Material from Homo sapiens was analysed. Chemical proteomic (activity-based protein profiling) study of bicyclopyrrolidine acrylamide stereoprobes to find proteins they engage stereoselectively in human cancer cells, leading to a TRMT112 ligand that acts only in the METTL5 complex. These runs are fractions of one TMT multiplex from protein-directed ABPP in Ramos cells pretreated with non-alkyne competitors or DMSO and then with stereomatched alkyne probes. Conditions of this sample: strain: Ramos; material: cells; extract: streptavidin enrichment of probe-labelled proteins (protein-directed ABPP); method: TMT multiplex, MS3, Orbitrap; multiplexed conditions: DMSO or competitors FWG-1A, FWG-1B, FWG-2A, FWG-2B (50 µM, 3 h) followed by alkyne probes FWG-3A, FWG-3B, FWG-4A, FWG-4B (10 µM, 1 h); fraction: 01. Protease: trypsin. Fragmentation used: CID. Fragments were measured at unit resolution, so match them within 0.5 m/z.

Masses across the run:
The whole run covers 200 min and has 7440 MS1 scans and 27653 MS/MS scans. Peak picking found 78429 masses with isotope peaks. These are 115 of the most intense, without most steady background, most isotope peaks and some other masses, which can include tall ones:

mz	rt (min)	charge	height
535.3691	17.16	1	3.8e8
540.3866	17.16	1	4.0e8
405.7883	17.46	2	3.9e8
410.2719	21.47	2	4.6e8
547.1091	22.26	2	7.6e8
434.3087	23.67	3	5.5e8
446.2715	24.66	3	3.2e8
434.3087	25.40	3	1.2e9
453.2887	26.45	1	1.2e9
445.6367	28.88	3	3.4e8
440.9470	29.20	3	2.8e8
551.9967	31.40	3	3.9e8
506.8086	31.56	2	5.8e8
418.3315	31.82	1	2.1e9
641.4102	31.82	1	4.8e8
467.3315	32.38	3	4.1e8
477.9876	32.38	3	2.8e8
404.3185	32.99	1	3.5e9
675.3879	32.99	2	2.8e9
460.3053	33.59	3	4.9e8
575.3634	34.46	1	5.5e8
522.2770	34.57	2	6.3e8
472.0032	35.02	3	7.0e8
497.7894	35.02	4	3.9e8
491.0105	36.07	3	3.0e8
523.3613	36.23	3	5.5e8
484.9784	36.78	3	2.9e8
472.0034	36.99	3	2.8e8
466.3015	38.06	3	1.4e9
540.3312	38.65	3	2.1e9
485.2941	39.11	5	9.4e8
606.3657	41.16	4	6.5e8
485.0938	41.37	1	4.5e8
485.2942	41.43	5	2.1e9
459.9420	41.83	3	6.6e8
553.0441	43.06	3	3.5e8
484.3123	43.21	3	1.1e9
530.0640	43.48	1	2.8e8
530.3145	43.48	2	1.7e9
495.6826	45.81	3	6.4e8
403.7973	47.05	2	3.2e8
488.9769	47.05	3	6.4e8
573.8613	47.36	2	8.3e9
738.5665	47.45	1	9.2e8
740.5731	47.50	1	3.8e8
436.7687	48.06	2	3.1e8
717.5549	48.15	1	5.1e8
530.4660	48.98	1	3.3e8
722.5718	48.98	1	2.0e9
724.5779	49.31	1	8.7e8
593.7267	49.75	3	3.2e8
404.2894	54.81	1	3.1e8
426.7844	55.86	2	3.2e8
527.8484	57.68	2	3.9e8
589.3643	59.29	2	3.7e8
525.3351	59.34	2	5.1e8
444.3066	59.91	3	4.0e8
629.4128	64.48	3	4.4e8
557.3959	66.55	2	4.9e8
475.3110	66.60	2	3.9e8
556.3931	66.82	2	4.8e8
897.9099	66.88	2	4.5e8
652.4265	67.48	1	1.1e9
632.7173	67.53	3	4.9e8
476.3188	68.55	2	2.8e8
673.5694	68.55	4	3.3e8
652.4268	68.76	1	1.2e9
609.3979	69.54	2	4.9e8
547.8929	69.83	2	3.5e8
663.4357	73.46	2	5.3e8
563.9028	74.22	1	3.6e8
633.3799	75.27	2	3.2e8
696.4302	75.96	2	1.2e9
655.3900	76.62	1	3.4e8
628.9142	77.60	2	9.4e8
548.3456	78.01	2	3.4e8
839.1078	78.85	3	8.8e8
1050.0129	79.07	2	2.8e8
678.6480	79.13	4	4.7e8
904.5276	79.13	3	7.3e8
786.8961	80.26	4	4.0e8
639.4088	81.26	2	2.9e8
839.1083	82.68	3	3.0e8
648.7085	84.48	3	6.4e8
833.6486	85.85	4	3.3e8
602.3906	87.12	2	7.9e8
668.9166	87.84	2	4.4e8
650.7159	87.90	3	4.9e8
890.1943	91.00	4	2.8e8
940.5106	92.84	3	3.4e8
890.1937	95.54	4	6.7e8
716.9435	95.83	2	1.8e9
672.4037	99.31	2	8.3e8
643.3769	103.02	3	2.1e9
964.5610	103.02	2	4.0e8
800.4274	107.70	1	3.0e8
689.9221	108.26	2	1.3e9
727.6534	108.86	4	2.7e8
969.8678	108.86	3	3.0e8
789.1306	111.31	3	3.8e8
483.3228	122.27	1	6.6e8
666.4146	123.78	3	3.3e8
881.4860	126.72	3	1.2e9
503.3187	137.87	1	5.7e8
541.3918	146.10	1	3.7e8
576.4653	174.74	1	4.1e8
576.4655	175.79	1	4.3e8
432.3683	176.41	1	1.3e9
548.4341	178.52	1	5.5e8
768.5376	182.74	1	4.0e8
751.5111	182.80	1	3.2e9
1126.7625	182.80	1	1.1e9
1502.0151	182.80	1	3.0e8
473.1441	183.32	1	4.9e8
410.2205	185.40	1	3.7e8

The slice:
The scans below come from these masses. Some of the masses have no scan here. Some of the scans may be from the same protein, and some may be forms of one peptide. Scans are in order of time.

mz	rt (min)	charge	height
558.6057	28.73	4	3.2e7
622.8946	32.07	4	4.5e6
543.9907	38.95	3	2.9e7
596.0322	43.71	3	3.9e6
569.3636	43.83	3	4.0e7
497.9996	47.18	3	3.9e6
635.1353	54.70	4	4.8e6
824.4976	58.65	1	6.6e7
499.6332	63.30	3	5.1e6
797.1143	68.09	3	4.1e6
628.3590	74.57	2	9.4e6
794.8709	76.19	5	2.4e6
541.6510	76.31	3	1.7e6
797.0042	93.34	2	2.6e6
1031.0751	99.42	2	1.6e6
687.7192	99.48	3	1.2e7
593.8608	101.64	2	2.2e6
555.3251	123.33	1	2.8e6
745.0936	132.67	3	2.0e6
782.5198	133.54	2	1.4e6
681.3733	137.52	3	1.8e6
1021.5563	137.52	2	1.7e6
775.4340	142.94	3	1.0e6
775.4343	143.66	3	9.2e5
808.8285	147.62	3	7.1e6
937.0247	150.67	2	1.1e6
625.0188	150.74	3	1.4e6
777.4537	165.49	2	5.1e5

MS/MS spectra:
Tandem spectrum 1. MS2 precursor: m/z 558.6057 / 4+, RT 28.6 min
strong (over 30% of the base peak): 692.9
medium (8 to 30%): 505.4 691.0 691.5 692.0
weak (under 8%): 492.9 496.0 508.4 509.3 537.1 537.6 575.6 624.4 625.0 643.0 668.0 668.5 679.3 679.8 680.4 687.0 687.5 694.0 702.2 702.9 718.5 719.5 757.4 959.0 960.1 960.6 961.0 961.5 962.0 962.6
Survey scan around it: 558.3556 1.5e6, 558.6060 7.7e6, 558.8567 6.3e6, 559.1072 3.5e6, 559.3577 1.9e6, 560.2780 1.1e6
Best candidate: [+304.2071]-SC[+57.0215]K[+304.2071]PK[+304.2071]PIGK[+304.2071]
Match probability: 90%
Other candidates: -
Peak assignments: 508.4 [y2]; 718.5 [y4]; 624.4 [y6²⁺]; 492.9 [b3²⁺]; 505.4 [b5³⁺]; 509.3 [y2 M+1]; 719.5 [y4 M+1]

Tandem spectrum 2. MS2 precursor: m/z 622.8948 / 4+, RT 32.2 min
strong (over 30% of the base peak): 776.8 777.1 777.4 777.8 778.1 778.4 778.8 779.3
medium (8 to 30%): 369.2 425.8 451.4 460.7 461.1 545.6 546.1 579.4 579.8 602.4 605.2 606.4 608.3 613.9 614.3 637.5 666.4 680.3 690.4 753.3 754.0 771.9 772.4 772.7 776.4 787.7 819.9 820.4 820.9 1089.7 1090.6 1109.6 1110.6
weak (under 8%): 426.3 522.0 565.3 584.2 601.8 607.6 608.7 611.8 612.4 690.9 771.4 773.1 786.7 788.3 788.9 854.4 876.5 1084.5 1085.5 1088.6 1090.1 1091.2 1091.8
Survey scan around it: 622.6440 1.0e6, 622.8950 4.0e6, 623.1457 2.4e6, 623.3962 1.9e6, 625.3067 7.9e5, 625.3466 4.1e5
Best candidate: [+304.2071]-K[+304.2071]LPK[+304.2071]PSATSSQK[+304.2071]
Match probability: 99%
Other candidates: -
Peak assignments: 451.4 [y1]; 579.4 [y2]; 666.4 [y3]; 753.3 [y4]; 854.4 [y5]; 1109.6 [y8]; 771.4 [y9²⁺]; 819.9 [y10²⁺]; 876.5 [y11²⁺]; 369.2 [b1²⁺]; 425.8 [b2²⁺]; 1110.6 [y8 M+1]

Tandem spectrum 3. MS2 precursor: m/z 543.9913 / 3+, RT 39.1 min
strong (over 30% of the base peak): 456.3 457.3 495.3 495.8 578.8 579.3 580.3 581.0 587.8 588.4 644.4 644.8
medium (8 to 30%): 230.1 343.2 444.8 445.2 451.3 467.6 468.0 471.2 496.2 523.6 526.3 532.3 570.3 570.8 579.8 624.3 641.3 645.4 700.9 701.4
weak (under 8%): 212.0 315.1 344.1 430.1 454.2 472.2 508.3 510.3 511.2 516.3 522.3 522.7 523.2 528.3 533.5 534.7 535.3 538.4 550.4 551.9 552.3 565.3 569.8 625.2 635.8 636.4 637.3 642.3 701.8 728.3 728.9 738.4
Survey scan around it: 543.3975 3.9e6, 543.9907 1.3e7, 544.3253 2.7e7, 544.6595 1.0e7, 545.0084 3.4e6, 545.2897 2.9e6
Best candidate: none found

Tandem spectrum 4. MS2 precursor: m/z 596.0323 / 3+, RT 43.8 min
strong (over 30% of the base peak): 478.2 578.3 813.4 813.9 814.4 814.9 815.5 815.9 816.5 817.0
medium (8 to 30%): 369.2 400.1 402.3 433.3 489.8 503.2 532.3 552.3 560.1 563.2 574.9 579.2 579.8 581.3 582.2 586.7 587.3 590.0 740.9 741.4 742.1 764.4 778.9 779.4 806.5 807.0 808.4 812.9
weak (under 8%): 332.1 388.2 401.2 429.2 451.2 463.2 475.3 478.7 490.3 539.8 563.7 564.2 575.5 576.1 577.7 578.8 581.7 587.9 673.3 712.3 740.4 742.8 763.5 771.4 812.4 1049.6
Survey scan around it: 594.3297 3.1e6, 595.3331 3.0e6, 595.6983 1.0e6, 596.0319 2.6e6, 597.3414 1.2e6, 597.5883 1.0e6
Best candidate: [+304.2071]-K[+304.2071]QIFTNTVAR
Match probability: 90%
Other candidates: -
Peak assignments: 560.1 [y5]; 808.4 [y7]; 1049.6 [y9]; 369.2 [b1²⁺]; 433.3 [b2²⁺]; 489.8 [b3²⁺]; 806.5 [b9²⁺]; 429.2 [y4-NH3]

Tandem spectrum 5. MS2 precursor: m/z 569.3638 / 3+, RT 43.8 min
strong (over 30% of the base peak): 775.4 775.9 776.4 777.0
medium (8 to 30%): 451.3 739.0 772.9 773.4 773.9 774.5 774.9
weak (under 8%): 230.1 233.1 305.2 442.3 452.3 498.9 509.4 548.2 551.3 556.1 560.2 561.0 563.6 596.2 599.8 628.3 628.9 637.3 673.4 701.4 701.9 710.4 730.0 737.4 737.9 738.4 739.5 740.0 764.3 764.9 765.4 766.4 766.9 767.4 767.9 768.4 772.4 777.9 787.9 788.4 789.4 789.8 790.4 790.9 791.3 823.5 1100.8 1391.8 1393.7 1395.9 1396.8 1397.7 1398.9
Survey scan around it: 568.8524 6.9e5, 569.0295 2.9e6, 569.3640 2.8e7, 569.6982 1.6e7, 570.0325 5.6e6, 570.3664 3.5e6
Best candidate: [+304.2071]-GFSNLK[+304.2071]K[+304.2071]
Match probability: 90%
Other candidates: -
Peak assignments: 451.3 [y1]; 442.3 [y2²⁺]; 498.9 [y3²⁺]; 710.4 [b4]; 628.3 [b6²⁺]; 563.6 [p-H2O³⁺]; 452.3 [y1 M+1]

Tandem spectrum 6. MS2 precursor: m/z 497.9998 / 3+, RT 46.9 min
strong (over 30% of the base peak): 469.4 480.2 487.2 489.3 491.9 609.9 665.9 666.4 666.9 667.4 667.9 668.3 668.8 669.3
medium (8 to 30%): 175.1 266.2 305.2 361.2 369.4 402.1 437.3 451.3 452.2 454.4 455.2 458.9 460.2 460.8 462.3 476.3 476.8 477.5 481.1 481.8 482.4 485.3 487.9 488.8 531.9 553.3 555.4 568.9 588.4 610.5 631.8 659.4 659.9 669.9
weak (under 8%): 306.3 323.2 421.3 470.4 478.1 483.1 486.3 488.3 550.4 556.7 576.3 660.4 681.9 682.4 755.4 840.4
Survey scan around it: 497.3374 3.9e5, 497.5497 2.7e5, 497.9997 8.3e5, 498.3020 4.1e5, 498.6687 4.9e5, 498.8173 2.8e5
Best candidate: [+304.2071]-K[+304.2071]SIPALVR
Match probability: 98%
Other candidates: -
Peak assignments: 175.1 [y1]; 555.4 [y5]; 668.3 [y6]; 755.4 [y7]; 469.4 [b3²⁺]; 553.3 [b5²⁺]; 609.9 [b6²⁺]; 659.4 [b7²⁺]; 491.9 [p-H2O³⁺]

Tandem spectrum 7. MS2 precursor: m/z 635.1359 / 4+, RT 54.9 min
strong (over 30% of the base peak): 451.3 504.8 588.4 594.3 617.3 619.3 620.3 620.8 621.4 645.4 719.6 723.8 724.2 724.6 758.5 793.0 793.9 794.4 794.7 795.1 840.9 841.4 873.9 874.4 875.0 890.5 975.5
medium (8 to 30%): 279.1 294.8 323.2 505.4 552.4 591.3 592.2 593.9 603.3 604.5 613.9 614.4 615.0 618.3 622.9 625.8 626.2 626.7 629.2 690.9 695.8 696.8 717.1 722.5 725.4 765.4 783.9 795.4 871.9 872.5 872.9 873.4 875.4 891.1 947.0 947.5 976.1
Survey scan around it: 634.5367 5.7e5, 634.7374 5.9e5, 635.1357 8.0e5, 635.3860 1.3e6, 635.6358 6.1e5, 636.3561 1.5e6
Best candidate: [+304.2071]-SLAK[+304.2071]PSTSSVNVLGHK[+304.2071]
Match probability: 99%
Other candidates: -
Peak assignments: 451.3 [y1]; 588.4 [y2]; 294.8 [y2²⁺]; 645.4 [y3]; 323.2 [y3²⁺]; 758.5 [y4]; 622.9 [y9²⁺]; 717.1 [y11²⁺]; 765.4 [y12²⁺]; 505.4 [b2]; 504.8 [b4²⁺]; 783.9 [b10²⁺]; 840.9 [b11²⁺]; 890.5 [b12²⁺]; 947.0 [b13²⁺]; 975.5 [b14²⁺]

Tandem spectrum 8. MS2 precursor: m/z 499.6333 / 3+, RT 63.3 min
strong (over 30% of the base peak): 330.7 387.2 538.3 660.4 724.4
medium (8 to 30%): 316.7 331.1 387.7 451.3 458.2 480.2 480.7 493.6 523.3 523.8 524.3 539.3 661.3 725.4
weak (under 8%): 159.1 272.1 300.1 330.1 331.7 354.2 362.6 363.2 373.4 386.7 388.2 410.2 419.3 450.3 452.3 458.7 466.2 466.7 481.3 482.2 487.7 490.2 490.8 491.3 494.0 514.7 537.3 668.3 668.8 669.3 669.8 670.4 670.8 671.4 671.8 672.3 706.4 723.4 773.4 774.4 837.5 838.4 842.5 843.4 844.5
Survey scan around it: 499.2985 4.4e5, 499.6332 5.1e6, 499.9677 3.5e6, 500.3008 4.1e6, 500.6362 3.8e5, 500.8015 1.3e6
Best candidate: [+304.2071]-AFHIWSK[+304.2071]
Match probability: 95%
Other candidates: -
Peak assignments: 451.3 [y1]; 538.3 [y2]; 724.4 [y3]; 837.5 [y4]; 419.3 [y4²⁺]; 487.7 [y5²⁺]; 523.3 [b2]; 660.4 [b3]; 330.7 [b3²⁺]; 773.4 [b4]; 387.2 [b4²⁺]; 480.2 [b5²⁺]; 523.8 [b6²⁺]; 706.4 [y3-H2O]; 493.6 [p-H2O³⁺]; 159.1 [imm(W)]; 452.3 [y1 M+1]; 539.3 [y2 M+1]; 661.3 [b3 M+1]; 725.4 [y3 M+1]; 774.4 [b4 M+1]; 838.4 [y4 M+1]

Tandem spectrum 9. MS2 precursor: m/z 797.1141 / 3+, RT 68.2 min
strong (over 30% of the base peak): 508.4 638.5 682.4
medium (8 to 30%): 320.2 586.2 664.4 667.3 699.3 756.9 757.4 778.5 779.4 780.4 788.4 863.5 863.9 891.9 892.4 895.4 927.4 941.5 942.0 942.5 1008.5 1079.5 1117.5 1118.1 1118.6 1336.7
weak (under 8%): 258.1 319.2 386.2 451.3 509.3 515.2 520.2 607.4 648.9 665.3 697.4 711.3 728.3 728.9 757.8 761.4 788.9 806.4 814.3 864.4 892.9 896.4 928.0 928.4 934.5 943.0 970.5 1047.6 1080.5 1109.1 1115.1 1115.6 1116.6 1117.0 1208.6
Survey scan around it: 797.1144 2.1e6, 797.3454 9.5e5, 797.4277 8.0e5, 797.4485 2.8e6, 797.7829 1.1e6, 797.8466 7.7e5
Best candidate: [+304.2071]-QRPYVVTFC[+57.0215]GVNGVGK[+304.2071]
Match probability: 99%
Other candidates: -
Peak assignments: 451.3 [y1]; 508.4 [y2]; 607.4 [y3]; 664.4 [y4]; 778.5 [y5]; 934.5 [y7]; 1047.6 [b6]; 728.3 [b9²⁺]; 756.9 [b10²⁺]; 806.4 [b11²⁺]; 863.9 [b12²⁺]; 942.0 [b14²⁺]; 761.4 [y5-NH3]; 891.9 [b13²⁺ or y14-H2O²⁺]; 509.3 [y2 M+1]; 665.3 [y4 M+1]

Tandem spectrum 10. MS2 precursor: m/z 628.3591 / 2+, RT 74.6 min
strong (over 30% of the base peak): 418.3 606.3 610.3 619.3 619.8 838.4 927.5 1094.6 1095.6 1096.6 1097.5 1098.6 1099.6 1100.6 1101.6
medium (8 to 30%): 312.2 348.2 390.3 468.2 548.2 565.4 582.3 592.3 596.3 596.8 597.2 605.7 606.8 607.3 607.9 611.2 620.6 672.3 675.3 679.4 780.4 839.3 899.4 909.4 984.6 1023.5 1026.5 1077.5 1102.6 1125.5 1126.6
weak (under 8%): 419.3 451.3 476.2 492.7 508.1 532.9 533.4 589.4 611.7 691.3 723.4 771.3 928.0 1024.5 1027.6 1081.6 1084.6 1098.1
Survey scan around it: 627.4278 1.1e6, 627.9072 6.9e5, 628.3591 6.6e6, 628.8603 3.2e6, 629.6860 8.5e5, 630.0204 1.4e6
Best candidate: [+304.2071]-IFNTFGPR
Match probability: 99%
Other candidates: -
Peak assignments: 476.2 [y4]; 691.3 [y6]; 838.4 [y7]; 418.3 [b1]; 565.4 [b2]; 679.4 [b3]; 780.4 [b4]; 927.5 [b5]; 984.6 [b6]; 1081.6 [b7]; 312.2 [y3-NH3]; 390.3 [a1]; 619.8 [p-H2O²⁺]; 419.3 [b1 M+1]; 839.3 [y7 M+1]

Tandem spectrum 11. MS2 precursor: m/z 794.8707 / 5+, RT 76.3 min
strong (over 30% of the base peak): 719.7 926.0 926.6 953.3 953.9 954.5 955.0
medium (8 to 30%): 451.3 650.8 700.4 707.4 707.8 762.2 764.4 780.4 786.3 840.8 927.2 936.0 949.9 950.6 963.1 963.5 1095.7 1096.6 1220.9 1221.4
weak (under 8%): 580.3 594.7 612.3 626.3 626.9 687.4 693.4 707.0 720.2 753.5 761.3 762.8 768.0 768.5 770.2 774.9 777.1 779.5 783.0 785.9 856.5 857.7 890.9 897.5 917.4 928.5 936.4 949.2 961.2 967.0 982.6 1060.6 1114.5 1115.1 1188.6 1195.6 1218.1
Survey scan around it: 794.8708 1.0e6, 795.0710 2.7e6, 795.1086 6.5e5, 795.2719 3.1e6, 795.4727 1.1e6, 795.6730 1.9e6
Best candidate: [+304.2071]-K[+304.2071]LSYAEVC[+57.0215]QK[+304.2071]PPK[+304.2071]EPSSVLVQPLR
Match probability: 90%
Other candidates: -
Peak assignments: 612.3 [y5]; 1095.7 [y10]; 926.0 [y14²⁺]; 762.2 [y15³⁺]; 650.8 [b6²⁺]; 700.4 [b7²⁺]; 780.4 [b8²⁺]; 707.4 [y6-H2O]; 1096.6 [y10 M+1]

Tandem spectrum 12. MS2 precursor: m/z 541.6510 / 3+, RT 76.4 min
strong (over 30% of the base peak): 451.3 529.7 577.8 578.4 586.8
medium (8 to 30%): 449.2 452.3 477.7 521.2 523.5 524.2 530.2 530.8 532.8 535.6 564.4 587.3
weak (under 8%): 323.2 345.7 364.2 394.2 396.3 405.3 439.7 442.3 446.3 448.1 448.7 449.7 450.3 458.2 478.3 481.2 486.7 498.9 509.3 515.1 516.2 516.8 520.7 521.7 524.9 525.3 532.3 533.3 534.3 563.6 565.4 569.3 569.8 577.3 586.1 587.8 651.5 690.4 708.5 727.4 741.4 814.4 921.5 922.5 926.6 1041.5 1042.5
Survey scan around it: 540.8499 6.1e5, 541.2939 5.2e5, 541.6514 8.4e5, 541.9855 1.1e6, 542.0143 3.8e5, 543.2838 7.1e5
Best candidate: [+304.2071]-FFQSTGSLK[+304.2071]
Match probability: 99%
Other candidates: -
Peak assignments: 451.3 [y1]; 564.4 [y2]; 651.5 [y3]; 708.5 [y4]; 405.3 [y5²⁺]; 727.4 [b3]; 814.4 [b4]; 530.2 [b7²⁺]; 477.7 [b6-H2O²⁺]; 1041.5 [b7-H2O]; 521.2 [b7-H2O²⁺]; 577.8 [b8-H2O²⁺]; 449.2 [y6²⁺ or b5-H2O²⁺]; 586.8 [b8²⁺ or y8²⁺]; 535.6 [p-H2O³⁺]; 565.4 [y2 M+1]

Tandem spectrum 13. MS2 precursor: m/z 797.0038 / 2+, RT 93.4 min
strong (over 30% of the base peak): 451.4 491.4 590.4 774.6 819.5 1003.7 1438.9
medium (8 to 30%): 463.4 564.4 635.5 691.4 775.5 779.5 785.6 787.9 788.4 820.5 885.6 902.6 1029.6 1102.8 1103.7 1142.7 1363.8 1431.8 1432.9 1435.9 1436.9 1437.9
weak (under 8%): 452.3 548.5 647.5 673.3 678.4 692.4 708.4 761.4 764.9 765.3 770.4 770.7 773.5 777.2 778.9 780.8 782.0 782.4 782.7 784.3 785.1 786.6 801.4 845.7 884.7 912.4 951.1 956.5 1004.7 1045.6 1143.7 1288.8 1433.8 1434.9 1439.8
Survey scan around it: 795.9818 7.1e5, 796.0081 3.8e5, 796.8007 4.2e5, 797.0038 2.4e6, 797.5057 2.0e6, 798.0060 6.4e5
Best candidate: [+304.2071]-WVTQPLLK[+304.2071]
Match probability: 99%
Other candidates: -
Peak assignments: 451.4 [y1]; 564.4 [y2]; 774.6 [y4]; 902.6 [y5]; 1003.7 [y6]; 1102.8 [y7]; 491.4 [b1]; 590.4 [b2]; 691.4 [b3]; 819.5 [b4]; 1029.6 [b6]; 1142.7 [b7]; 884.7 [y5-H2O]; 885.6 [y5-NH3]; 673.3 [b3-H2O]; 801.4 [b4-H2O]; 463.4 [a1]; 787.9 [p-H2O²⁺]; 452.3 [y1 M+1]; 692.4 [b3 M+1]; 775.5 [y4 M+1]; 820.5 [b4 M+1]; 1004.7 [y6 M+1]; 1103.7 [y7 M+1]; 1143.7 [b7 M+1]

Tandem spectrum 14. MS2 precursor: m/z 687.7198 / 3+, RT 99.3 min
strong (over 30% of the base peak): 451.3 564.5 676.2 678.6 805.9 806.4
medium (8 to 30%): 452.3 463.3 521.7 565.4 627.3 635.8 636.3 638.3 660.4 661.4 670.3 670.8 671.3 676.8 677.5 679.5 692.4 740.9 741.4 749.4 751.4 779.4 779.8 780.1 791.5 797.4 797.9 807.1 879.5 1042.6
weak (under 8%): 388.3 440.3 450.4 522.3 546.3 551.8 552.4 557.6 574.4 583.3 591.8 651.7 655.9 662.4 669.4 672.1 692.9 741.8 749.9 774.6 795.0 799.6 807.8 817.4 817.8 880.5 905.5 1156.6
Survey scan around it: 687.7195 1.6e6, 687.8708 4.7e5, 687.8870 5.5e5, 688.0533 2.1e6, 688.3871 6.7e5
Best candidate: [+304.2071]-WM[+15.9949]IQYNNLNLK[+304.2071]
Match probability: 98%
Other candidates: -
Peak assignments: 451.3 [y1]; 564.5 [y2]; 678.6 [y3]; 791.5 [y4]; 905.5 [y5]; 591.8 [y7²⁺]; 655.9 [y8²⁺]; 638.3 [b2]; 751.4 [b3]; 879.5 [b4]; 1042.6 [b5]; 521.7 [b5²⁺]; 1156.6 [b6]; 635.8 [b7²⁺]; 692.4 [b8²⁺]; 749.4 [b9²⁺]; 805.9 [b10²⁺]; 660.4 [y3-H2O]; 661.4 [y3-NH3]; 774.6 [y4-NH3]; 463.3 [a1]; 452.3 [y1 M+1]; 565.4 [y2 M+1]; 662.4 [y3-NH3 M+1]; 679.5 [y3 M+1]; 880.5 [b4 M+1]

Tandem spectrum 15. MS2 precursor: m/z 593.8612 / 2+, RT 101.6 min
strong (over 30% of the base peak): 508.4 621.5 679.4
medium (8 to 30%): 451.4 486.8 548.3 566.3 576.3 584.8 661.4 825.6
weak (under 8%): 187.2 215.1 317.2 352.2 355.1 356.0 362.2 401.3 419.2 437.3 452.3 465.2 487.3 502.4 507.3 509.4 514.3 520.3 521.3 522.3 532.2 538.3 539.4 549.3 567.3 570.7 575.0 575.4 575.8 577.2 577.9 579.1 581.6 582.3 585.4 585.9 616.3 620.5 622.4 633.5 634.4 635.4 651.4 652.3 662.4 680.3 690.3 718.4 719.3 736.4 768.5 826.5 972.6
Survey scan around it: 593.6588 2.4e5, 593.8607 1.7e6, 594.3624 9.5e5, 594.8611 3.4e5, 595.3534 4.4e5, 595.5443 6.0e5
Best candidate: TLFGFLGK[+304.2071]
Match probability: 99%
Other candidates: -
Peak assignments: 451.4 [y1]; 508.4 [y2]; 621.5 [y3]; 768.5 [y4]; 825.6 [y5]; 972.6 [y6]; 486.8 [y6²⁺]; 362.2 [b3]; 419.2 [b4]; 566.3 [b5]; 679.4 [b6]; 736.4 [b7]; 401.3 [b4-H2O]; 548.3 [b5-H2O]; 661.4 [b6-H2O]; 718.4 [b7-H2O]; 538.3 [a5]; 651.4 [a6]; 584.8 [p-H2O²⁺]; 452.3 [y1 M+1]; 509.4 [y2 M+1]; 549.3 [b5-H2O M+1]; 567.3 [b5 M+1]; 622.4 [y3 M+1]; 662.4 [b6-H2O M+1]; 680.3 [b6 M+1]; 719.3 [b7-H2O M+1]; 826.5 [y5 M+1]

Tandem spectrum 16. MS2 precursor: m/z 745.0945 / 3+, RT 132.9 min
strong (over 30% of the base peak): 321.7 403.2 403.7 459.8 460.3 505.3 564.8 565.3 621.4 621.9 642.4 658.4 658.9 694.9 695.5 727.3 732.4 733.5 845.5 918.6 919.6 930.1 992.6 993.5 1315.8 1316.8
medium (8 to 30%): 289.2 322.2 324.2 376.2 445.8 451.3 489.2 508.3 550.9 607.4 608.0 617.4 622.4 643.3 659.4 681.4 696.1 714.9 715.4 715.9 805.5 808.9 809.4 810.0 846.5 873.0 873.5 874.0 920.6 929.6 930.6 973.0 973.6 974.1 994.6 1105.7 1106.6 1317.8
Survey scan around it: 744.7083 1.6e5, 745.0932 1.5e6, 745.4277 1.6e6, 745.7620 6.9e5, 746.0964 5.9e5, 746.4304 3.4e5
Best candidate: [+304.2071]-TVHYLPILFIDQLSNR
Match probability: 99%
Other candidates: -
Peak assignments: 289.2 [y2]; 376.2 [y3]; 489.2 [y4]; 617.4 [y5]; 732.4 [y6]; 845.5 [y7]; 992.6 [y8]; 1105.7 [y9]; 1315.8 [y11]; 658.4 [y11²⁺]; 714.9 [y12²⁺]; 505.3 [b2]; 642.4 [b3]; 321.7 [b3²⁺]; 805.5 [b4]; 403.2 [b4²⁺]; 918.6 [b5]; 459.8 [b5²⁺]; 508.3 [b6²⁺]; 564.8 [b7²⁺]; 621.4 [b8²⁺]; 694.9 [b9²⁺]; 809.4 [b11²⁺]; 873.5 [b12²⁺]; 929.6 [b13²⁺]; 973.0 [b14²⁺]; 643.3 [b3 M+1]; 846.5 [y7 M+1]; 919.6 [b5 M+1]; 993.5 [y8 M+1]; 1316.8 [y11 M+1]

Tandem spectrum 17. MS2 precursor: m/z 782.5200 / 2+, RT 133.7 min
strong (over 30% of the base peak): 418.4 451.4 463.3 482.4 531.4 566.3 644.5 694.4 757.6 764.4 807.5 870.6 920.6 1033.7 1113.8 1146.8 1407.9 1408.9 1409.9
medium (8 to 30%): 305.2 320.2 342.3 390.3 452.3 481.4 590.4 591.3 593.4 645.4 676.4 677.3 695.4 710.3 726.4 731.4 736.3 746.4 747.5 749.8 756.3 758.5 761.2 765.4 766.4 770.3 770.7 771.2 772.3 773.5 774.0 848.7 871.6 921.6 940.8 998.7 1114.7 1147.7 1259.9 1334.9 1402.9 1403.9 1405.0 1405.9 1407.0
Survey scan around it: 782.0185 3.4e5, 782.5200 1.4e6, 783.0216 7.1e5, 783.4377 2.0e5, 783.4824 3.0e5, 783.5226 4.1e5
Best candidate: [+304.2071]-LLLLLQDK[+304.2071]
Match probability: 99%
Other candidates: -
Peak assignments: 451.4 [y1]; 566.3 [y2]; 694.4 [y3]; 807.5 [y4]; 920.6 [y5]; 1033.7 [y6]; 1146.8 [y7]; 418.4 [b1]; 531.4 [b2]; 644.5 [b3]; 757.6 [b4]; 870.6 [b5]; 998.7 [b6]; 1113.8 [b7]; 390.3 [a1]; 773.5 [p-H2O²⁺]; 452.3 [y1 M+1]; 645.4 [b3 M+1]; 695.4 [y3 M+1]; 758.5 [b4 M+1]; 871.6 [b5 M+1]; 921.6 [y5 M+1]; 1114.7 [b7 M+1]; 1147.7 [y7 M+1]

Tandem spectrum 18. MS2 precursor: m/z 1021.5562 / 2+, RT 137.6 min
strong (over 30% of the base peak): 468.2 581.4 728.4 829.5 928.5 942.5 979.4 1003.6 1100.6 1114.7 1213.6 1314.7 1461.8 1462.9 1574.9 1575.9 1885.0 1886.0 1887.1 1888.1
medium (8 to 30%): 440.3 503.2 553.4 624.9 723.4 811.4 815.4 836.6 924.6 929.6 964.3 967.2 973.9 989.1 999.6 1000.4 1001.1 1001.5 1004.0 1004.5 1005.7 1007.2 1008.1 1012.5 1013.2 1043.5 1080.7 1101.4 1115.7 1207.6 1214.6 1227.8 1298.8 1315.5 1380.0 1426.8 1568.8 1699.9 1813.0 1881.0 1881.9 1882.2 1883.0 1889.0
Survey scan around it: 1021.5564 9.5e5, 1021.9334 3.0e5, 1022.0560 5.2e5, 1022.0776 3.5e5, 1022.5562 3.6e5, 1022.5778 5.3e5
Best candidate: [+304.2071]-YIFTLGDIAQLC[+57.0215]PAR
Match probability: 99%
Other candidates: -
Peak assignments: 503.2 [y4]; 815.4 [y7]; 928.5 [y8]; 1043.5 [y9]; 1100.6 [y10]; 1213.6 [y11]; 1314.7 [y12]; 1461.8 [y13]; 1574.9 [y14]; 468.2 [b1]; 581.4 [b2]; 728.4 [b3]; 829.5 [b4]; 942.5 [b5]; 999.6 [b6]; 1114.7 [b7]; 1227.8 [b8]; 1298.8 [b9]; 1426.8 [b10]; 1699.9 [b12]; 811.4 [b4-H2O]; 924.6 [b5-H2O]; 440.3 [a1]; 553.4 [a2]; 1012.5 [p-H2O²⁺]; 929.6 [y8 M+1]; 1000.4 [b6 M+1]; 1101.4 [y10 M+1]; 1115.7 [b7 M+1]; 1214.6 [y11 M+1]; 1462.9 [y13 M+1]; 1575.9 [y14 M+1]

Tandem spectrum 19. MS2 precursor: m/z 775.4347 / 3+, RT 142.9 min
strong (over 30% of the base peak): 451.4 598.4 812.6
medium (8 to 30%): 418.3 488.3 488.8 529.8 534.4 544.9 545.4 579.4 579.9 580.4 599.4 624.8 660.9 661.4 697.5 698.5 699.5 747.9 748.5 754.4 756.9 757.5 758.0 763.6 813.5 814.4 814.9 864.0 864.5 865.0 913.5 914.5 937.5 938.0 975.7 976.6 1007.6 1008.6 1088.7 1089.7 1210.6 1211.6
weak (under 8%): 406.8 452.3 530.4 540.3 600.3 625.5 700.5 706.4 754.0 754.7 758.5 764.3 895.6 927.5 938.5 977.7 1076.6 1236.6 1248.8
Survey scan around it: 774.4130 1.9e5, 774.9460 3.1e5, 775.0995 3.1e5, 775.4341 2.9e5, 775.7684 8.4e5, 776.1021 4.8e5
Best candidate: [+304.2071]-IPAILYLC[+57.0215]YTDVM[+15.9949]K[+304.2071]
Match probability: 99%
Other candidates: -
Peak assignments: 451.4 [y1]; 598.4 [y2]; 697.5 [y3]; 913.5 [y5]; 1076.6 [y6]; 1236.6 [y7]; 418.3 [b1]; 699.5 [b4]; 975.7 [b6]; 1088.7 [b7]; 544.9 [b7²⁺]; 1248.8 [b8]; 624.8 [b8²⁺]; 706.4 [b9²⁺]; 864.0 [b12²⁺]; 937.5 [b13²⁺]; 895.6 [y5-H2O]; 747.9 [b10-H2O²⁺ or y9-H2O²⁺]; 756.9 [y9²⁺ or b10²⁺]; 812.6 [b5 or y4]; 452.3 [y1 M+1]; 599.4 [y2 M+1]; 698.5 [y3 M+1]; 700.5 [b4 M+1]; 914.5 [y5 M+1]; 976.6 [b6 M+1]; 1089.7 [b7 M+1]

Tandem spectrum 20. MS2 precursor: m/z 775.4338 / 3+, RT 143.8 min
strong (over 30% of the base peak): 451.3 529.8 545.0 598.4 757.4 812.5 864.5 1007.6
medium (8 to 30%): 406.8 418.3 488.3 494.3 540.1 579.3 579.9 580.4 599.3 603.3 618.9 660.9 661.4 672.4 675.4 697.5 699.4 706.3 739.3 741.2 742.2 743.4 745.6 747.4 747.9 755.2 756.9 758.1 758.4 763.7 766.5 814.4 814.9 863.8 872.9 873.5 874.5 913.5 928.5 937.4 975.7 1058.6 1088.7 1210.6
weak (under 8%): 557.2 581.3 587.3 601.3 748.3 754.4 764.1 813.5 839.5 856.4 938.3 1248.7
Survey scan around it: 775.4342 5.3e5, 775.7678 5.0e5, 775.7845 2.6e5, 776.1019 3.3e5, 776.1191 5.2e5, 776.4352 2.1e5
Same precursor as scan 19. Shared peaks include that scan's b8, b9²⁺, b12²⁺, b13²⁺, y1, y2, y3 and y5.
Best candidate: [+304.2071]-IPAILYLC[+57.0215]YTDVM[+15.9949]K[+304.2071]
Match probability: 99%
Other candidates: -
Peak assignments: 451.3 [y1]; 598.4 [y2]; 697.5 [y3]; 812.5 [y4]; 913.5 [y5]; 618.9 [y7²⁺]; 675.4 [y8²⁺]; 418.3 [b1]; 699.4 [b4]; 975.7 [b6]; 1088.7 [b7]; 545.0 [b7²⁺]; 1248.7 [b8]; 706.3 [b9²⁺]; 814.4 [b11²⁺]; 864.5 [b12²⁺]; 937.4 [b13²⁺]; 928.5 [b13-H2O²⁺]; 406.8 [y4²⁺ or b5²⁺]; 747.9 [b10-H2O²⁺ or y9-H2O²⁺]; 756.9 [y9²⁺ or b10²⁺]; 599.3 [y2 M+1]

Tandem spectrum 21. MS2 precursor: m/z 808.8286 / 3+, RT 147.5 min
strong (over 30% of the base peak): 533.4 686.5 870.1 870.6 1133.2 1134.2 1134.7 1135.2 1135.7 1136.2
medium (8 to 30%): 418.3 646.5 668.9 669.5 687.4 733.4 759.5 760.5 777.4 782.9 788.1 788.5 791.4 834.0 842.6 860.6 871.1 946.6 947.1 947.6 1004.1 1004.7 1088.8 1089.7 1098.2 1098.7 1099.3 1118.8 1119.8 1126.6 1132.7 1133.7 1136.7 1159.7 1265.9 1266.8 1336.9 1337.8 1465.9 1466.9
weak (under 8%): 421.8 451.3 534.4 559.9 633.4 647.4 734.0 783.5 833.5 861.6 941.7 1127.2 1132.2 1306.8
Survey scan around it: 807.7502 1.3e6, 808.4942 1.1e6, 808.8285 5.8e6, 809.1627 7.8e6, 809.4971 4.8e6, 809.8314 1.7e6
Best candidate: [+304.2071]-LDLITVEAFK[+304.2071]PILSTR
Match probability: 99%
Other candidates: -
Peak assignments: 686.5 [y6]; 1118.8 [y7]; 559.9 [y7²⁺]; 1265.9 [y8]; 633.4 [y8²⁺]; 1336.9 [y9]; 668.9 [y9²⁺]; 1465.9 [y10]; 733.4 [y10²⁺]; 782.9 [y11²⁺]; 834.0 [y12²⁺]; 946.6 [y14²⁺]; 1004.1 [y15²⁺]; 418.3 [b1]; 533.4 [b2]; 646.5 [b3]; 759.5 [b4]; 860.6 [b5]; 1088.8 [b7]; 1159.7 [b8]; 1306.8 [b9]; 870.1 [b10²⁺]; 842.6 [b5-H2O]; 941.7 [b6-H2O]; 534.4 [b2 M+1]; 647.4 [b3 M+1]; 687.4 [y6 M+1]; 760.5 [b4 M+1]; 861.6 [b5 M+1]; 1089.7 [b7 M+1]; 1119.8 [y7 M+1]; 1266.8 [y8 M+1]; 1337.8 [y9 M+1]; 1466.9 [y10 M+1]

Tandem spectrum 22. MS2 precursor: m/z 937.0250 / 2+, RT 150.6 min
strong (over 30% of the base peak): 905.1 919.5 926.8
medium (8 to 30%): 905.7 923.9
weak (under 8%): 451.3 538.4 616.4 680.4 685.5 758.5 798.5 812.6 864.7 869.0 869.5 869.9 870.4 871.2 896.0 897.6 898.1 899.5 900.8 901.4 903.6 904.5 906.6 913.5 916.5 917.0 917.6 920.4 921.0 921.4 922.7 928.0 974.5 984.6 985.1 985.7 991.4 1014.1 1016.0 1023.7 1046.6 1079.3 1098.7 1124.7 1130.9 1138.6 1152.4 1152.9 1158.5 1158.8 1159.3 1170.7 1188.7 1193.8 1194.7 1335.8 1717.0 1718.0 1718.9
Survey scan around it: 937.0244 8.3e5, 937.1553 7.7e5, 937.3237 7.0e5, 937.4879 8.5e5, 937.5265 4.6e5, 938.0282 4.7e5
Best candidate: [+304.2071]-M[+15.9949]LDFFTIFSK[+304.2071]
Match probability: 90%
Other candidates: -
Peak assignments: 538.4 [y2]; 685.5 [y3]; 899.5 [y5]; 1193.8 [y7]; 1194.7 [y7 M+1]

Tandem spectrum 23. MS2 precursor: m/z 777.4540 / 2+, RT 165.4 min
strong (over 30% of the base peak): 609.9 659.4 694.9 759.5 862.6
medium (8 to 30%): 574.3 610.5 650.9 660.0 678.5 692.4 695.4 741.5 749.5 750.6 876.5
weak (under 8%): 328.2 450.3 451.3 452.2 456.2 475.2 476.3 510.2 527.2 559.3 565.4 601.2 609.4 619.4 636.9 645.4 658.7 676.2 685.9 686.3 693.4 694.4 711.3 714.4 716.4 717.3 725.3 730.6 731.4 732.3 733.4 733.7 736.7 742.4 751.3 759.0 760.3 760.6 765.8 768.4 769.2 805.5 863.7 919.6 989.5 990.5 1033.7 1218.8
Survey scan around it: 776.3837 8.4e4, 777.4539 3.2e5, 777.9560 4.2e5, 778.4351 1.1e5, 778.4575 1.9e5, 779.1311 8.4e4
Best candidate: [+304.2071]-FIIAIGNNAVAF
Match probability: 99%
Other candidates: -
Peak assignments: 692.4 [y7]; 805.5 [y8]; 876.5 [y9]; 989.5 [y10]; 565.4 [b2]; 678.5 [b3]; 749.5 [b4]; 862.6 [b5]; 919.6 [b6]; 1033.7 [b7]; 1218.8 [b9]; 693.4 [y7 M+1]; 863.7 [b5 M+1]

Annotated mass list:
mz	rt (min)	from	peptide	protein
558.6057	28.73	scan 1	[+304.2071]-SC[+57.0215]K[+304.2071]PK[+304.2071]PIGK[+304.2071]	MTHFD1
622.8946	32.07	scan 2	[+304.2071]-K[+304.2071]LPK[+304.2071]PSATSSQK[+304.2071]	ODF2
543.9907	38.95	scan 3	unknown	-
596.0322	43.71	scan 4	[+304.2071]-K[+304.2071]QIFTNTVAR	AKAP11
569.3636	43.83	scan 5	[+304.2071]-GFSNLK[+304.2071]K[+304.2071]	MTHFD1
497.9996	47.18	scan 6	[+304.2071]-K[+304.2071]SIPALVR	NCAPD3
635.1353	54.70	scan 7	[+304.2071]-SLAK[+304.2071]PSTSSVNVLGHK[+304.2071]	AKAP11
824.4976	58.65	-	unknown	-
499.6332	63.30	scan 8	[+304.2071]-AFHIWSK[+304.2071]	NCAPD3
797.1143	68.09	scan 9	[+304.2071]-QRPYVVTFC[+57.0215]GVNGVGK[+304.2071]	SRPRA
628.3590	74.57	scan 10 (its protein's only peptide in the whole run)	[+304.2071]-IFNTFGPR	UXS1 (rests on one peptide)
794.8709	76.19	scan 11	[+304.2071]-K[+304.2071]LSYAEVC[+57.0215]QK[+304.2071]PPK[+304.2071]EPSSVLVQPLR	LARP4
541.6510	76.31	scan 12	[+304.2071]-FFQSTGSLK[+304.2071]	MSH3
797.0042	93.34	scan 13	[+304.2071]-WVTQPLLK[+304.2071]	MSH3
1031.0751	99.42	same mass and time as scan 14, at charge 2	[+304.2071]-WM[+15.9949]IQYNNLNLK[+304.2071]	MTHFD1
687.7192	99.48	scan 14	[+304.2071]-WM[+15.9949]IQYNNLNLK[+304.2071]	MTHFD1
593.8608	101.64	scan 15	TLFGFLGK[+304.2071]	SRSF11
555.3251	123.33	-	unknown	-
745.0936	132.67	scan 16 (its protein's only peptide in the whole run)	[+304.2071]-TVHYLPILFIDQLSNR	CLPTM1L (rests on one peptide)
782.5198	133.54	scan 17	[+304.2071]-LLLLLQDK[+304.2071]	ODF2 (or a close relative)
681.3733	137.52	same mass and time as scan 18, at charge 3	[+304.2071]-YIFTLGDIAQLC[+57.0215]PAR	NCAPD3
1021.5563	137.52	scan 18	[+304.2071]-YIFTLGDIAQLC[+57.0215]PAR	NCAPD3
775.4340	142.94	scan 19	[+304.2071]-IPAILYLC[+57.0215]YTDVM[+15.9949]K[+304.2071]	PSMG1
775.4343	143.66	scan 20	[+304.2071]-IPAILYLC[+57.0215]YTDVM[+15.9949]K[+304.2071]	PSMG1
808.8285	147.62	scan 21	[+304.2071]-LDLITVEAFK[+304.2071]PILSTR	PSMG1
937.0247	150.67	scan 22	[+304.2071]-M[+15.9949]LDFFTIFSK[+304.2071]	SRPRA
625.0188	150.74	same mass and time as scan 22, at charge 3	[+304.2071]-M[+15.9949]LDFFTIFSK[+304.2071]	SRPRA
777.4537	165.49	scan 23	[+304.2071]-FIIAIGNNAVAF	PSMG1

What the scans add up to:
- Scans 1, 5 and 14: 3 peptides of C-1-tetrahydrofolate synthase, cytoplasmic (MTHFD1, P11586). These scans cover residues 303-313, 325-333 and 734-740 of its 935 residues.
- Scans 2 and 17: 2 peptides of Isoform 3 of Outer dense fiber protein 2 (ODF2, Q5BJF6-3). These scans cover residues 26-37 and 283-290 of its 805 residues. 1 of the peptides could also come from a close relative.
- Scans 4 and 7: 2 peptides of A-kinase anchor protein 11 (AKAP11, Q9UKA4). These scans cover residues 244-259 and 636-645 of its 1901 residues.
- Scans 6, 8 and 18: 3 peptides of Condensin-2 complex subunit D3 (NCAPD3, P42695). These scans cover residues 688-694, 856-870 and 940-947 of its 1498 residues.
- Scans 9 and 22: 2 peptides of Signal recognition particle receptor subunit alpha (SRPRA, P08240). These scans cover residues 1-10 and 416-431 of its 638 residues.
- Scans 12 and 13: 2 peptides of DNA mismatch repair protein Msh3 (MSH3, P20585). These scans cover residues 27-35 and 579-586 of its 1137 residues.
- Scans 19, 20, 21 and 23: 3 peptides of Proteasome assembly chaperone 1 (PSMG1, O95456). These scans cover residues 71-82 and 228-257 of its 288 residues.